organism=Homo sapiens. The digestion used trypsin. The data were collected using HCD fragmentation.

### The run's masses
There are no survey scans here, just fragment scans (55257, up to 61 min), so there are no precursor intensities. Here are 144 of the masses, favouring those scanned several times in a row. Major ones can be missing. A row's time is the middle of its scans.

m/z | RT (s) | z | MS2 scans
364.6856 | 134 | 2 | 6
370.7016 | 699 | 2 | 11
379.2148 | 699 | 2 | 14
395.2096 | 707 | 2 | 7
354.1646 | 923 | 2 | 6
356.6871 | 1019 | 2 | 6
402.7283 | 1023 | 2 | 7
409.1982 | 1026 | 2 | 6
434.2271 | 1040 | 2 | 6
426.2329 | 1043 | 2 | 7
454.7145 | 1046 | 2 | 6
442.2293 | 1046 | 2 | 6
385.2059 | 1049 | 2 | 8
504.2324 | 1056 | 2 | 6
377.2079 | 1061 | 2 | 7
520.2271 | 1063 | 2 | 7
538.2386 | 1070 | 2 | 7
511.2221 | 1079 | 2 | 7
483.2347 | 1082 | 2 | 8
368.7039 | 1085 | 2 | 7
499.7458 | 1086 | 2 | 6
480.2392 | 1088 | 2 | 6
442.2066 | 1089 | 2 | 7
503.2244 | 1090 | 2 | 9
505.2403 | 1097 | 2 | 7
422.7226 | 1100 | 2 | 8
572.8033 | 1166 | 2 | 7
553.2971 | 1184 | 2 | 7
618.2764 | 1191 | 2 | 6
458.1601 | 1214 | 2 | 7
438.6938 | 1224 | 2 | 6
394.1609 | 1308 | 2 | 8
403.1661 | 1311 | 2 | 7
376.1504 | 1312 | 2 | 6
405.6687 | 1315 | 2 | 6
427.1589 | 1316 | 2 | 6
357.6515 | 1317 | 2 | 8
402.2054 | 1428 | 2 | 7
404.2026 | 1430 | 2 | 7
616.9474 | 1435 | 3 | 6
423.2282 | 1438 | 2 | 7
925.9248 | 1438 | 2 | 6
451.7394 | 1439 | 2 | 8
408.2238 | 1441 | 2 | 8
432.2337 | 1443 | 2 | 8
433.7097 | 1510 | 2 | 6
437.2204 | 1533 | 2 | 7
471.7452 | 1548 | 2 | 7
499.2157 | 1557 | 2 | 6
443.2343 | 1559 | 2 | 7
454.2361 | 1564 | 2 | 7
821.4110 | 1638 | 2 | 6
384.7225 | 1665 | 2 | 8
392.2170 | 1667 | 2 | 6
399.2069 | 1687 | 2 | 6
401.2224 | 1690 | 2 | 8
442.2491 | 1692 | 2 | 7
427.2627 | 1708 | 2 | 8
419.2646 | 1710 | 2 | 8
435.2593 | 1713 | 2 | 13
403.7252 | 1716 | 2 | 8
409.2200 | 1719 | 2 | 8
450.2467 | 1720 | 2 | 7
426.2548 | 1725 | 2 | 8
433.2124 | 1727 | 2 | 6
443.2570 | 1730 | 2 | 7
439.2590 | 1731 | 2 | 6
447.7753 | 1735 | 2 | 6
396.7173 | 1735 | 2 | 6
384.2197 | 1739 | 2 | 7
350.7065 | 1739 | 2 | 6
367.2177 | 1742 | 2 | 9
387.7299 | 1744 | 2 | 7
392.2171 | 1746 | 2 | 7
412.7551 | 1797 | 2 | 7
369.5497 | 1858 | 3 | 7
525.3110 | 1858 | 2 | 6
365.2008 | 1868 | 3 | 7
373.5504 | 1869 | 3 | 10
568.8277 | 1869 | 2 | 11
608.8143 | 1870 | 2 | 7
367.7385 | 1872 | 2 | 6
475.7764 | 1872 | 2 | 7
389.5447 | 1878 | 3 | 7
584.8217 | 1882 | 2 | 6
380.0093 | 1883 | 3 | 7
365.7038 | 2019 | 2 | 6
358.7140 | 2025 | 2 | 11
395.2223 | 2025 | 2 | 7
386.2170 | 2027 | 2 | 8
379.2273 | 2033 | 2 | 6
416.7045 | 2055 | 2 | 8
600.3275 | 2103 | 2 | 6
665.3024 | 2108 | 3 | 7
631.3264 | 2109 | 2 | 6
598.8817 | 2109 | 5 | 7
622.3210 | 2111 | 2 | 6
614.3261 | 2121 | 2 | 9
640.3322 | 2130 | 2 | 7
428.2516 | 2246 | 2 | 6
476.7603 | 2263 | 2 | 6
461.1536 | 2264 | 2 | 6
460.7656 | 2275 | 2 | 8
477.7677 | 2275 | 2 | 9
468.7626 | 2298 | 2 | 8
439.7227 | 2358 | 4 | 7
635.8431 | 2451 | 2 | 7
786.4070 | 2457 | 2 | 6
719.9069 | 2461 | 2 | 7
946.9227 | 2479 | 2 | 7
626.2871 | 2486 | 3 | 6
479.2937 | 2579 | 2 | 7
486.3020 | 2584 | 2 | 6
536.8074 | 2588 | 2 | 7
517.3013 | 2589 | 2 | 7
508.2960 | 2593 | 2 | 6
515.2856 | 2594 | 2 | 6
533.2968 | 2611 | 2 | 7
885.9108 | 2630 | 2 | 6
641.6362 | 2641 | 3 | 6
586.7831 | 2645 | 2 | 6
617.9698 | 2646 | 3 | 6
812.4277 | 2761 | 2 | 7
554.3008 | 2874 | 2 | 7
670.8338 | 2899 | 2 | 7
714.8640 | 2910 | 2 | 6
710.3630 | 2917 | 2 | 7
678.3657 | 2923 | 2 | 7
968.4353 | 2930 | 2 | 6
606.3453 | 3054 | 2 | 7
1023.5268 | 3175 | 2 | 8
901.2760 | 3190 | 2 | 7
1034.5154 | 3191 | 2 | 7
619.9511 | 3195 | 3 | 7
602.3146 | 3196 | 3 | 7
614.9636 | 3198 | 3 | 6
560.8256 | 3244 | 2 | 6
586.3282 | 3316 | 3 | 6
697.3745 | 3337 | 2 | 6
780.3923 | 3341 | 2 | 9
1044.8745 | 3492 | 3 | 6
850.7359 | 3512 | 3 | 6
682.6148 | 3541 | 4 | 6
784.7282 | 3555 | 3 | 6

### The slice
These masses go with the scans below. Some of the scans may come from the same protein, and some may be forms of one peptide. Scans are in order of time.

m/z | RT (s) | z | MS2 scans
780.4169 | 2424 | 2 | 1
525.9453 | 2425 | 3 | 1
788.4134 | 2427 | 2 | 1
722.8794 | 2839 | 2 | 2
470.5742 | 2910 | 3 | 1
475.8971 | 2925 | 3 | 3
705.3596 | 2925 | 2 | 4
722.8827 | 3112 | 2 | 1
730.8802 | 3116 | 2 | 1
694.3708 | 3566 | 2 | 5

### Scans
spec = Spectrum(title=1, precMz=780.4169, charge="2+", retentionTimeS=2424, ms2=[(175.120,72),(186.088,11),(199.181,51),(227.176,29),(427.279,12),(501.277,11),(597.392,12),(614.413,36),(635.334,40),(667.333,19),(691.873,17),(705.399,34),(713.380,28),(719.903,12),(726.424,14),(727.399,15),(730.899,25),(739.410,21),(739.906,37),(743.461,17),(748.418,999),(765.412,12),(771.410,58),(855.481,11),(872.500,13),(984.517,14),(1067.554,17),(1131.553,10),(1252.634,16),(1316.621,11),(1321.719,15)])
Peak annotations:
175.120,y1
199.181,a2
227.176,b2
427.279,y3-NH3
501.277,y8++
597.392,y5-NH3
614.413,y5
635.334,y11-CH4SO++
667.333,y11++
726.424,y6-NH3
743.461,y6
748.418,parent-CH4SO++
771.410,parent-H2O++
855.481,y7-NH3
872.500,y7
984.517,y8-NH3
1131.553,y9-NH3
1316.621,y11-NH3
1321.719,b12-CH4SO
Possible identities:
1. LLGQM(ox)EEEGILRR (0.99)

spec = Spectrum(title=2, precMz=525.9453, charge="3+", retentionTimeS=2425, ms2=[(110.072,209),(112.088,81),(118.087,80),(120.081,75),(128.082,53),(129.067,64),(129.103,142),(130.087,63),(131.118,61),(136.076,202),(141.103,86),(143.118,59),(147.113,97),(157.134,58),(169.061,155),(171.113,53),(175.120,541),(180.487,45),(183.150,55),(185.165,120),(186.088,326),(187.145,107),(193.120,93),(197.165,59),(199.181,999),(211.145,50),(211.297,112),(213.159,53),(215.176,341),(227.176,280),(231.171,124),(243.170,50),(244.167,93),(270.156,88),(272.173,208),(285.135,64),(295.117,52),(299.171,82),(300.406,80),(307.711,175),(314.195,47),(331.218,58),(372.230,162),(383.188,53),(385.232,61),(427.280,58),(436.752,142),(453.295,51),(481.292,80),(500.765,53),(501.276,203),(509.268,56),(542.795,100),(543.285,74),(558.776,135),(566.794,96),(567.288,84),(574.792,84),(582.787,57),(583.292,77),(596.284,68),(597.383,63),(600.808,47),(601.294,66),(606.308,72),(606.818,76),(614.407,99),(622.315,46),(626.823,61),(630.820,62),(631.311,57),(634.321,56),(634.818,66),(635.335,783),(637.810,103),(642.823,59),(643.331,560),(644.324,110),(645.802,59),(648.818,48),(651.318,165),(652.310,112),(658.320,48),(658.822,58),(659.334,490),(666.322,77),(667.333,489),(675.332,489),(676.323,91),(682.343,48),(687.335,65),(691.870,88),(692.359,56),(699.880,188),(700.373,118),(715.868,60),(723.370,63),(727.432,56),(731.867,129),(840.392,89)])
Relative to scan 1, the neutral mass is about 15.99 Da heavier. Recurring here: that scan's b2, y1, y5 and y8++. Moved by the same mass, divided by the ion's charge: that scan's y11++ to 675.332.
Peak annotations:
112.088,imm R-NH3
175.120,y1
199.181,a2
227.176,b2
299.171,internal-LGQ
307.711,y5++
314.195,y2-NH3
331.218,y2
372.230,y6++
427.280,y3-NH3
436.752,y7++
501.276,y8++
582.787,y9++
583.292,y9++ M+1
597.383,y5-NH3
614.407,y5
637.810,y10-H2O++
666.322,y11-H2O++
675.332,y11++
692.359,b12-H2O++
723.370,y12-NH3++
731.867,y12++
Possible identities:
1. LLGQM(diox)EEEGILRR (0.80)

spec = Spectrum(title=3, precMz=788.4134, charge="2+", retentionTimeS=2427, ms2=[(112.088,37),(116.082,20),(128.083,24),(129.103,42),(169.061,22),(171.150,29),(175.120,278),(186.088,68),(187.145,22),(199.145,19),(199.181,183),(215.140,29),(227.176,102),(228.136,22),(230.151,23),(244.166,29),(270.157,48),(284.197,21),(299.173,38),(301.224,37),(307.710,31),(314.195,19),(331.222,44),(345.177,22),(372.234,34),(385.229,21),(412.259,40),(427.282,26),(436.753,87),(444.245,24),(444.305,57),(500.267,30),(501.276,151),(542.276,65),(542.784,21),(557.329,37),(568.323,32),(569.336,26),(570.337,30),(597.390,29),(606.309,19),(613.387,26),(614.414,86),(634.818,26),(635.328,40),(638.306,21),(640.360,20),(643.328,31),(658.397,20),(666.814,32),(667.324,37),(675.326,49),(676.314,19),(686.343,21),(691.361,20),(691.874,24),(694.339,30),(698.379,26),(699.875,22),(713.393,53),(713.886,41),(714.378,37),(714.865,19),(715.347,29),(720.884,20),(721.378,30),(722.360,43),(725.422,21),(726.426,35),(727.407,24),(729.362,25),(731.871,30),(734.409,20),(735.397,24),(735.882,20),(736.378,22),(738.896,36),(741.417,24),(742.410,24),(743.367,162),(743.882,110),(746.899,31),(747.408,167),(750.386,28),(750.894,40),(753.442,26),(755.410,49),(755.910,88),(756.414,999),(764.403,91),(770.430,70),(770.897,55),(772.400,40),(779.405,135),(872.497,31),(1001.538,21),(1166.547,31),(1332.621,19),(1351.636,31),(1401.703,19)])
Against scan 1, this peptide measures about 15.99 Da heavier. Recurring here: that scan's b2, y1, y5, y7 and y8++. Shifted by that mass, divided by the ion's charge: that scan's y11++ to 675.326.
Peak annotations:
112.088,imm R-NH3
175.120,y1
199.181,a2
227.176,b2
284.197,b3
299.173,internal-LGQ
314.195,y2-NH3
331.222,y2
372.234,y6++
412.259,b4
427.282,y3-NH3
436.753,y7++
444.305,y3
501.276,y8++
597.390,y5-NH3
614.414,y5
638.306,y10-NH3++
666.814,y11-NH3++
675.326,y11++
726.426,y6-NH3
731.871,y12++
779.405,parent-H2O++
872.497,y7
1001.538,y8
1332.621,y11-NH3
1401.703,b12
Possible identities:
1. LLGQM(diox)EEEGILRR (0.90)

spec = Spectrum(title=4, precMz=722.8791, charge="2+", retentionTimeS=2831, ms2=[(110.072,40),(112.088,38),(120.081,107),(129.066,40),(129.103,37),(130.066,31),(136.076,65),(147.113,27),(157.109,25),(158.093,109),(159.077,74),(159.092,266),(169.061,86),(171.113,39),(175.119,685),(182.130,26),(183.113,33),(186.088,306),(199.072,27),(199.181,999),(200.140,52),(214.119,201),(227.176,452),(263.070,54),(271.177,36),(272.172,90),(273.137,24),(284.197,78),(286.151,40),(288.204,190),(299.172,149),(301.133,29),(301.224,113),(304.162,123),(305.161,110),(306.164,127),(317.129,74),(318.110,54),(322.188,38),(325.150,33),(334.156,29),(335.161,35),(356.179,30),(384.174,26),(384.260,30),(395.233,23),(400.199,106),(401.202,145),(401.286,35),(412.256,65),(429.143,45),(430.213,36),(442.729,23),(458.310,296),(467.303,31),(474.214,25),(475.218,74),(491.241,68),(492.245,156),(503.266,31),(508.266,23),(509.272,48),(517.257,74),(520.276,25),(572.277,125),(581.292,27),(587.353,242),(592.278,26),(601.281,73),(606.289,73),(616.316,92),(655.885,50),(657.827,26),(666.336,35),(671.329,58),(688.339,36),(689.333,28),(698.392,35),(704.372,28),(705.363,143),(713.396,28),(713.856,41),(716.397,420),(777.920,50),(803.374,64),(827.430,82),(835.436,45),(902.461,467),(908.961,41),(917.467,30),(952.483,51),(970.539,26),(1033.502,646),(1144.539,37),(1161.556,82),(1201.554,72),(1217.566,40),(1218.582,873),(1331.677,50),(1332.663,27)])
Compared with scan 3, the neutral mass is about 131.07 Da lighter. The peaks in common include scan 3's b2, b3, b4 and y1. Shifted by that mass, divided by the ion's charge: that scan's y12++ to 666.336 (y11++ here).
Peak annotations:
112.088,imm R-NH3
157.109,y1-H2O
158.093,y1-NH3
171.113,internal-LG
175.119,y1
186.088,internal-GQ
199.181,a2
227.176,b2
271.177,y2-NH3
284.197,b3
288.204,y2
299.172,internal-LGQ
317.129,internal-GQM
384.260,y3-NH3
395.233,b4-NH3
401.286,y3
412.256,b4
430.213,internal-LGQM
442.729,y7-H2O++
458.310,y4
517.257,y8++
572.277,y9-H2O++
587.353,y5
601.281,y10-NH3++
657.827,y11-NH3++
666.336,y11++
698.392,y6-H2O
716.397,y6
902.461,y7
1033.502,y8
1144.539,y9-NH3
1161.556,y9
1201.554,y10-NH3
1218.582,y10
1331.677,y11
Possible identities:
1. LLGQME(cam)EEGILR (0.85)
2. LLGQM(cam)EEEGILR (0.05)
Positional isomers that this scan does not fully resolve.

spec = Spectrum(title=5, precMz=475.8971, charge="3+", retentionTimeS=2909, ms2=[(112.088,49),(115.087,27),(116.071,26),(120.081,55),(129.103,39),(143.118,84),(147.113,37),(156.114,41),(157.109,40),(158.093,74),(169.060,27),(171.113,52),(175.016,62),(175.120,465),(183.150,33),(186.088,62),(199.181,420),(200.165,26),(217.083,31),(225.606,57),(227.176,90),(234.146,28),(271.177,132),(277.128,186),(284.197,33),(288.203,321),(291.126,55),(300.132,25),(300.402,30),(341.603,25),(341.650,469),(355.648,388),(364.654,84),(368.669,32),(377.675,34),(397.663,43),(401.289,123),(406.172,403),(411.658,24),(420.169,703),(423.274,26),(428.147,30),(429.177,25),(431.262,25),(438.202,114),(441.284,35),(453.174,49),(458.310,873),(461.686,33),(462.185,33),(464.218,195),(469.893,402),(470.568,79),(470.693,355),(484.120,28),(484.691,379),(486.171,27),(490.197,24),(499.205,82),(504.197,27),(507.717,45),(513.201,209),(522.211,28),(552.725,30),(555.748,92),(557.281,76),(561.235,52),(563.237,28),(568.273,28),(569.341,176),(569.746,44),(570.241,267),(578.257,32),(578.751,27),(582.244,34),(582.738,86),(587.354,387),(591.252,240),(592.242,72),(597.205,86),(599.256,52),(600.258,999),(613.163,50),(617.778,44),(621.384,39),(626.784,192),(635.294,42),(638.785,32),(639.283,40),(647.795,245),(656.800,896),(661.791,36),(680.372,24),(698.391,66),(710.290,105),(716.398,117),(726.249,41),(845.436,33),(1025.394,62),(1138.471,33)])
Relative to scan 4, this peptide measures about 19.07 Da lighter. Shared peaks include that scan's b2, b3, y1, y2, y3, y4, y5 and y6. Shifted by that mass, divided by the ion's charge: scan 4's y8++ to 507.717, y11++ to 656.800.
Peak annotations:
112.088,imm R-NH3
143.118,internal-LG-CO
157.109,y1-H2O
158.093,y1-NH3
171.113,internal-LG
175.120,y1
186.088,internal-GQ
199.181,a2
227.176,b2
271.177,y2-NH3
284.197,b3
288.203,y2
401.289,y3
438.202,y11+++
441.284,y4-NH3
458.310,y4
469.893,parent-H2O+++
484.120,internal-GQME(ca)
499.205,y8-NH3++
507.717,y8++
563.237,y9-NH3++
569.341,y5-H2O
587.354,y5
591.252,y10-H2O++
600.258,y10++
647.795,y11-H2O++
656.800,y11++
698.391,y6-H2O
710.290,b6
716.398,y6
1025.394,b9
1138.471,b10
Possible identities:
1. LLGQMEEEGILR and a calcium ion in place of two protons (+37.947 Da), position not fixed by the fragments (0.90)

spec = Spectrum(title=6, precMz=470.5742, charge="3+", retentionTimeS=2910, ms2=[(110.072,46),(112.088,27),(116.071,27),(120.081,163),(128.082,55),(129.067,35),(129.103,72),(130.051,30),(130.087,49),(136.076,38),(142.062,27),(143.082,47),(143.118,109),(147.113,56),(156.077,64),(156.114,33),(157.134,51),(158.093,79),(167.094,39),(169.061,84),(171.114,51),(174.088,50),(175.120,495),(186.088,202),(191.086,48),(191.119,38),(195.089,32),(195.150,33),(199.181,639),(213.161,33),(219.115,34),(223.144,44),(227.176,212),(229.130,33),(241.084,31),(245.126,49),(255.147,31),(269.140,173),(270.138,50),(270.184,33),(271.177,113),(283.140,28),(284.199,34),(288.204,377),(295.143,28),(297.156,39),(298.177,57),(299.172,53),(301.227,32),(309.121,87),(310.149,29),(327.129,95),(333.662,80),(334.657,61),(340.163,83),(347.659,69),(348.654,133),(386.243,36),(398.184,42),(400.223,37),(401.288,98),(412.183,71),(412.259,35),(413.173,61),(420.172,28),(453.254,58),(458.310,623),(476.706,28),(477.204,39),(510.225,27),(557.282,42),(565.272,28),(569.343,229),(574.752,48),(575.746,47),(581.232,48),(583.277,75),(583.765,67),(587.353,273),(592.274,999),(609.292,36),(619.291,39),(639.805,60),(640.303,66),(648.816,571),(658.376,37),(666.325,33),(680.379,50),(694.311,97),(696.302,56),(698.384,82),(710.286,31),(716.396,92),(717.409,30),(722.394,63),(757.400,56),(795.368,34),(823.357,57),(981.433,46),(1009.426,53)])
Compared with scan 4, the neutral mass is about 35.04 Da lighter. Shared peaks include that scan's b3, b4, y1, y2, y3, y4, y5 and y6. Shifted by that mass, divided by the ion's charge: that scan's y11++ to 648.816.
Peak annotations:
112.088,imm R-NH3
143.118,internal-LG-CO
158.093,y1-NH3
171.114,internal-LG
175.120,y1
186.088,internal-GQ
199.181,a2
227.176,b2
271.177,y2-NH3
284.199,b3
288.204,y2
299.172,internal-LGQ
401.288,y3
412.259,b4
458.310,y4
569.343,y5-H2O
583.765,y10-NH3++
587.353,y5
592.274,y10++
640.303,y11-NH3++
648.816,y11++
698.384,y6-H2O
716.396,y6
981.433,y8-NH3
1009.426,b9
Possible identities:
1. LLGQMEEEGILR + a sodium ion in place of a proton (+21.982 Da) (site open) (0.90)

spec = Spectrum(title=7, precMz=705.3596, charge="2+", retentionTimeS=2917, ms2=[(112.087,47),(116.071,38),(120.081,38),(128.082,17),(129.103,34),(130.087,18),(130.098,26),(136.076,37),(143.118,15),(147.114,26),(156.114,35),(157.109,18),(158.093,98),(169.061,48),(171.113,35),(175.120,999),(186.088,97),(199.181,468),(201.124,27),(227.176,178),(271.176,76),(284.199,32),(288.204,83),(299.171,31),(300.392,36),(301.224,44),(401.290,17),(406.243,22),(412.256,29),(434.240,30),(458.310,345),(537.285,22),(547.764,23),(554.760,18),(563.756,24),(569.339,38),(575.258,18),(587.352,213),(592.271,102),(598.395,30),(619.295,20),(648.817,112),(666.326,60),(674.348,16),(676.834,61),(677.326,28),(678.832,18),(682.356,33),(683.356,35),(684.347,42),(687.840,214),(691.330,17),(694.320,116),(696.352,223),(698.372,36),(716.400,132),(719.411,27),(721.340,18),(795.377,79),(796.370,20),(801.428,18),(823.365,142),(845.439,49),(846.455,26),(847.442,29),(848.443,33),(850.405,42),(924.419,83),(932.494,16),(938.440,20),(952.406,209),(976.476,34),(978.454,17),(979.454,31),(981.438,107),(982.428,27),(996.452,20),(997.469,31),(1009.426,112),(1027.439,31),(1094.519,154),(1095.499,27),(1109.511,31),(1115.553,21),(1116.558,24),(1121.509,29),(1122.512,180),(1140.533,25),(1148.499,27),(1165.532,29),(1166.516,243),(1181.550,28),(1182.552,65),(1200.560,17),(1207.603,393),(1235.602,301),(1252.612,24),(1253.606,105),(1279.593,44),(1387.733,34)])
Same neutral mass and time as scan 6, whose b9, y2, y3, y4, y5, y6, y10++ and y11++ are here too. So this is probably the same peptide, though this scan can't settle it alone.
Peak annotations: none
Possible identities: unidentified

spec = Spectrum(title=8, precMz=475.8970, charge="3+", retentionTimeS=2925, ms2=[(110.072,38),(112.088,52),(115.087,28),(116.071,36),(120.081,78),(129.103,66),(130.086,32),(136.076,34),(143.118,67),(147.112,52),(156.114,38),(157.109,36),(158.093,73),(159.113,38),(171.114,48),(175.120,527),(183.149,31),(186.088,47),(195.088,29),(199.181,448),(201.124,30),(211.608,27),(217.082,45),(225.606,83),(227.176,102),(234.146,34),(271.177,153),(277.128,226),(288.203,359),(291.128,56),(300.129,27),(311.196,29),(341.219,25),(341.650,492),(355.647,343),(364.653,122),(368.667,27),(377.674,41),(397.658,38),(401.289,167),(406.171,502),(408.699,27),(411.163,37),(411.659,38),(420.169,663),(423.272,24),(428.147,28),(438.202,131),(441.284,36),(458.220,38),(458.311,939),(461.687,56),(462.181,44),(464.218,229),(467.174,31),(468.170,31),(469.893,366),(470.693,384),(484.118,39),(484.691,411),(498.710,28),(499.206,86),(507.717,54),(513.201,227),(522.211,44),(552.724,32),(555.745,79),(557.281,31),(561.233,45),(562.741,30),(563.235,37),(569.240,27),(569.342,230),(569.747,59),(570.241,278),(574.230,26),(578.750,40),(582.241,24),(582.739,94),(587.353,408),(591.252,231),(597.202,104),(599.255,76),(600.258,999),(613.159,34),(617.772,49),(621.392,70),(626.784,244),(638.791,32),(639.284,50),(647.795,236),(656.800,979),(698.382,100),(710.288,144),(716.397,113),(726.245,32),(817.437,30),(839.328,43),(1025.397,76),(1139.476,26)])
Same precursor as scan 5 and at about the same time. Recurring here: that scan's y3, y4, y5, y6, y8++, y10++, y11++ and y11+++.
Peak annotations:
112.088,imm R-NH3
143.118,internal-LG-CO
157.109,y1-H2O
158.093,y1-NH3
171.114,internal-LG
175.120,y1
186.088,internal-GQ
199.181,a2
227.176,b2
271.177,y2-NH3
288.203,y2
401.289,y3
438.202,y11+++
441.284,y4-NH3
458.311,y4
469.893,parent-H2O+++
484.118,internal-GQME(ca)
498.710,y8-H2O++
499.206,y8-NH3++
507.717,y8++
562.741,y9-H2O++
563.235,y9-NH3++
569.342,y5-H2O
587.353,y5
591.252,y10-H2O++
600.258,y10++
647.795,y11-H2O++
656.800,y11++
698.382,y6-H2O
710.288,b6
716.397,y6
839.328,b7
1025.397,b9
Possible identities:
1. LLGQMEEEGILR, carrying a calcium ion in place of two protons (+37.947 Da) at an undetermined site (0.90)

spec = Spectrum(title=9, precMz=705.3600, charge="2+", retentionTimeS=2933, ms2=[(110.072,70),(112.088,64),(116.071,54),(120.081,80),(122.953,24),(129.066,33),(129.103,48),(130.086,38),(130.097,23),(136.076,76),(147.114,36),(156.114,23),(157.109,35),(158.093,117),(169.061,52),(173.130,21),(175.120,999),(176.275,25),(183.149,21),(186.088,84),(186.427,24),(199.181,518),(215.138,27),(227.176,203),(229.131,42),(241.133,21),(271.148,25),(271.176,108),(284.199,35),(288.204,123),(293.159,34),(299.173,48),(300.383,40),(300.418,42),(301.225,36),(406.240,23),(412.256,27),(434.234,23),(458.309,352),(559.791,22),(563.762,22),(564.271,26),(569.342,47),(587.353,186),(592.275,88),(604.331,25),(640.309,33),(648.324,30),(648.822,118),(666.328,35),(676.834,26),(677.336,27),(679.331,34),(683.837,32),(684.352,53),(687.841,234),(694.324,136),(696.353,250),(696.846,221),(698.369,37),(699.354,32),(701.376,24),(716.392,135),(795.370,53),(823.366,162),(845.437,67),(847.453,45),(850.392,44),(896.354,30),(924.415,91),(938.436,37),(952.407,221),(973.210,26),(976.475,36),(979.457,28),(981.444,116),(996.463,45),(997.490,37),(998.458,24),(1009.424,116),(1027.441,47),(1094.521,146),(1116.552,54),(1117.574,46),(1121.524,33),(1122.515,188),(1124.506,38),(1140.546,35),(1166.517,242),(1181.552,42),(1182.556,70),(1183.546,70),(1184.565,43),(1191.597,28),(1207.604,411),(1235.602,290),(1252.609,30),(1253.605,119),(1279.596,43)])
Same neutral mass as scan 6, in a different charge state and at about the same time. The peaks in common include that scan's b9, y1, y2, y4, y5, y6, y10++ and y11++.
Peak annotations:
112.088,imm R-NH3
157.109,y1-H2O
158.093,y1-NH3
175.120,y1
186.088,internal-GQ
199.181,a2
227.176,b2
271.176,y2-NH3
284.199,b3
288.204,y2
299.173,internal-LGQ
412.256,b4
458.309,y4
563.762,y9++
569.342,y5-H2O
587.353,y5
592.275,y10++
640.309,y11-NH3++
648.822,y11++
666.328,a6
694.324,b6
696.353,parent-H2O++
696.846,parent-NH3++
716.392,y6
795.370,a7
823.366,b7
850.392,y7-NH3
924.415,a8
952.407,b8
981.444,y8-NH3
998.458,y8
1009.424,b9
1094.521,a10
1122.515,b10
1166.517,y10-NH3
1183.546,y10
1207.604,a11
1235.602,b11
1279.596,y11-NH3
Possible identities:
1. LLGQMEEEGILR plus a sodium ion in place of a proton (+21.982 Da), site not determined (0.90)

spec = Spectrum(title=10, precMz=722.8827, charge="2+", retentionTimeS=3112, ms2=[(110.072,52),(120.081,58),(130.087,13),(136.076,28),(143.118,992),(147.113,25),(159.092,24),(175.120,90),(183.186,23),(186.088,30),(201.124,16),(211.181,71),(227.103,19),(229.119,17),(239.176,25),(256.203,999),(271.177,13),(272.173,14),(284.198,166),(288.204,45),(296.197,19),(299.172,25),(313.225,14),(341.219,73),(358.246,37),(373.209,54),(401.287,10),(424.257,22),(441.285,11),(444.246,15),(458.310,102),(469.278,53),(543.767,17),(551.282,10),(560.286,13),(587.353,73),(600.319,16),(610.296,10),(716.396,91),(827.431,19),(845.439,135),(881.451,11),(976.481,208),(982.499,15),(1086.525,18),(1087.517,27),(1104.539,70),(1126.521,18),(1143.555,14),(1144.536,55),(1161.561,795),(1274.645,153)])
Same precursor as scan 4, but 5 min later. A modification may sit on another residue here, which would move the fragments between the two sites. The peaks in common include scan 4's y1, y2, y3, y4, y5 and y6.
Peak annotations:
143.118,a1
175.120,y1
186.088,internal-GQ
256.203,a2
271.177,y2-NH3
284.198,b2
288.204,y2
299.172,internal-LGQ
313.225,a3
341.219,b3
401.287,y3
441.285,y4-NH3
458.310,y4
469.278,b4
543.767,y9-H2O++
587.353,y5
600.319,b5
716.396,y6
827.431,y7-H2O
845.439,y7
976.481,y8
1086.525,y9-H2O
1087.517,y9-NH3
1104.539,y9
1143.555,y10-H2O
1144.536,y10-NH3
1161.561,y10
1274.645,y11
Possible identities:
1. (cam)-LLGQMEEEGILR (0.80)

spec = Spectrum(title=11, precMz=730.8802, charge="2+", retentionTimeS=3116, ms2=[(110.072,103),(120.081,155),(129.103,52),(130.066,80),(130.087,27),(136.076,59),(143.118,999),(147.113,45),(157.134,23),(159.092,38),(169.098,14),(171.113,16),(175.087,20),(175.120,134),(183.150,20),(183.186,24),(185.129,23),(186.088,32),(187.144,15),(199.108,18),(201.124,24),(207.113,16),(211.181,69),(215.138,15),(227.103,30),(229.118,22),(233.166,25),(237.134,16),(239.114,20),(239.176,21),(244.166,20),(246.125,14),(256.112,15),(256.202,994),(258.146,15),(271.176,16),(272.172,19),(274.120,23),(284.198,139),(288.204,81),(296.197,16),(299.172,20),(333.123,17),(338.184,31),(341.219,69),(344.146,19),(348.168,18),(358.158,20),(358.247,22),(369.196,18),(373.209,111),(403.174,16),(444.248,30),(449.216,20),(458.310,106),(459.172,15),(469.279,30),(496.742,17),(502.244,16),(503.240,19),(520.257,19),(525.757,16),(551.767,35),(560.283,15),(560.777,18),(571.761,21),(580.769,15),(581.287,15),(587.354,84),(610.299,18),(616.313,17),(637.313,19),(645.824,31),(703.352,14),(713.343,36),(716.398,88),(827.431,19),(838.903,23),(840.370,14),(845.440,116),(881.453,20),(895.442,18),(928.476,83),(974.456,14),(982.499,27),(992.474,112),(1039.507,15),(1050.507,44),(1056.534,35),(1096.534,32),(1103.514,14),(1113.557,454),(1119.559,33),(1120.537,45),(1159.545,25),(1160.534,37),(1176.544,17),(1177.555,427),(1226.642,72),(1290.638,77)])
Against scan 4, the neutral mass is about 16.00 Da heavier. The peaks in common include scan 4's y1, y2, y4, y5 and y6. Shifted by that mass: that scan's y9 to 1177.555 (y10 here).
Peak annotations:
143.118,a1
171.113,b1
175.120,y1
186.088,internal-GQ
256.202,a2
271.176,y2-NH3
284.198,b2
288.204,y2
299.172,internal-LGQ
333.123,internal-GQM(ox)
341.219,b3
458.310,y4
469.279,b4
496.742,y8++
551.767,y9-H2O++
580.769,y10-NH3++
587.354,y5
616.313,b5
637.313,y11-NH3++
645.824,y11++
716.398,y6
827.431,y7-H2O
845.440,y7
928.476,y8-CH4SO
974.456,y8-H2O
992.474,y8
1056.534,y9-CH4SO
1103.514,y9-NH3
1113.557,y10-CH4SO
1120.537,y9
1159.545,y10-H2O
1160.534,y10-NH3
1177.555,y10
1226.642,y11-CH4SO
1290.638,y11
Possible identities:
1. (cam)-LLGQM(ox)EEEGILR (0.80)

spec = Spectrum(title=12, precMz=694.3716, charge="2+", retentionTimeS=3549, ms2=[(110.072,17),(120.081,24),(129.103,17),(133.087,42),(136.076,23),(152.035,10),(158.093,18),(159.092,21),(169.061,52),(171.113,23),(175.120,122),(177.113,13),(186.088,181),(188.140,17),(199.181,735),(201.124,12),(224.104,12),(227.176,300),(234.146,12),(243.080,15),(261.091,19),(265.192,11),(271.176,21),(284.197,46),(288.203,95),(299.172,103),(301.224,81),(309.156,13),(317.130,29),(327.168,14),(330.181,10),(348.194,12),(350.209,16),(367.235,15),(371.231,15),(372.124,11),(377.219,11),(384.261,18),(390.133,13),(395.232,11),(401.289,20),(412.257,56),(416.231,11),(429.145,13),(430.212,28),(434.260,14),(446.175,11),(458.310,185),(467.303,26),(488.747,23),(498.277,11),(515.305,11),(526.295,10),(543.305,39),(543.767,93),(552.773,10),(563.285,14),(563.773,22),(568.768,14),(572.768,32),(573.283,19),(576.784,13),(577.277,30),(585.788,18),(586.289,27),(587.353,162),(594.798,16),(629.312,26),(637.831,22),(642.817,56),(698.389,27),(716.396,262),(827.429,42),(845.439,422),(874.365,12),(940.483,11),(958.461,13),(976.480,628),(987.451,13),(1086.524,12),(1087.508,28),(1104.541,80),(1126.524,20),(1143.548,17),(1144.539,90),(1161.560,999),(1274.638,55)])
Against scan 4, the neutral mass is about 57.02 Da lighter. Recurring here: scan 4's b3, b4, y1, y2, y3, y4, y5 and y6. Shifted by that mass, divided by the ion's charge: scan 4's y7 to 845.439, y8 to 976.480, y8++ to 488.747, y9 to 1104.541, y10 to 1161.560.
Peak annotations:
158.093,y1-NH3
171.113,internal-LG
175.120,y1
186.088,internal-GQ
199.181,a2
227.176,b2
243.080,internal-ME-H2O
261.091,internal-ME
271.176,y2-NH3
284.197,b3
288.203,y2
299.172,internal-LGQ
317.130,internal-GQM
372.124,internal-MEE-H2O
384.261,y3-NH3
390.133,internal-MEE
395.232,b4-NH3
401.289,y3
412.257,b4
430.212,internal-LGQM
446.175,internal-GQME
458.310,y4
488.747,y8++
543.767,y9-H2O++
552.773,y9++
572.768,y10-NH3++
587.353,y5
629.312,y11-NH3++
637.831,y11++
698.389,y6-H2O
716.396,y6
827.429,y7-H2O
845.439,y7
958.461,y8-H2O
976.480,y8
987.451,b9
1086.524,y9-H2O
1087.508,y9-NH3
1104.541,y9
1143.548,y10-H2O
1144.539,y10-NH3
1161.560,y10
1274.638,y11
Possible identities:
1. LLGQMEEEGILR (0.99)

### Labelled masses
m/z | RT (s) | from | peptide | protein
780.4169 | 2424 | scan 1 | LLGQM(ox)EEEGILRR | PCK1
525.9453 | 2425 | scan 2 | LLGQM(diox)EEEGILRR (uncertain) | PCK1, if the peptide is right
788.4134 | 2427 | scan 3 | LLGQM(diox)EEEGILRR | PCK1
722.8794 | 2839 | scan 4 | LLGQME(cam)EEGILR (site uncertain) | PCK1
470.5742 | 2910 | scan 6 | LLGQMEEEGILR + a sodium ion in place of a proton (+21.982 Da) (site open) | PCK1
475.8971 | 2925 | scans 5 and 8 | LLGQMEEEGILR with a calcium ion in place of two protons (+37.947 Da) (unlocalised) | PCK1
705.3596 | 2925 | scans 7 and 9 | LLGQMEEEGILR with a sodium ion in place of a proton (+21.982 Da) (unlocalised) | PCK1
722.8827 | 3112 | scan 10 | (cam)-LLGQMEEEGILR (uncertain) | PCK1, if the peptide is right
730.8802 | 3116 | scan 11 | (cam)-LLGQM(ox)EEEGILR (uncertain) | PCK1, if the peptide is right
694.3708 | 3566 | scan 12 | LLGQMEEEGILR | PCK1

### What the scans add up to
- Scans 1, 3, 4, 5, 6, 8, 9 and 12: 2 peptides of Phosphoenolpyruvate carboxykinase, cytosolic [GTP] (PCK1, P35558). These scans cover residues 56-68 of its 622 residues. Scans 2, 10 and 11 may belong here too.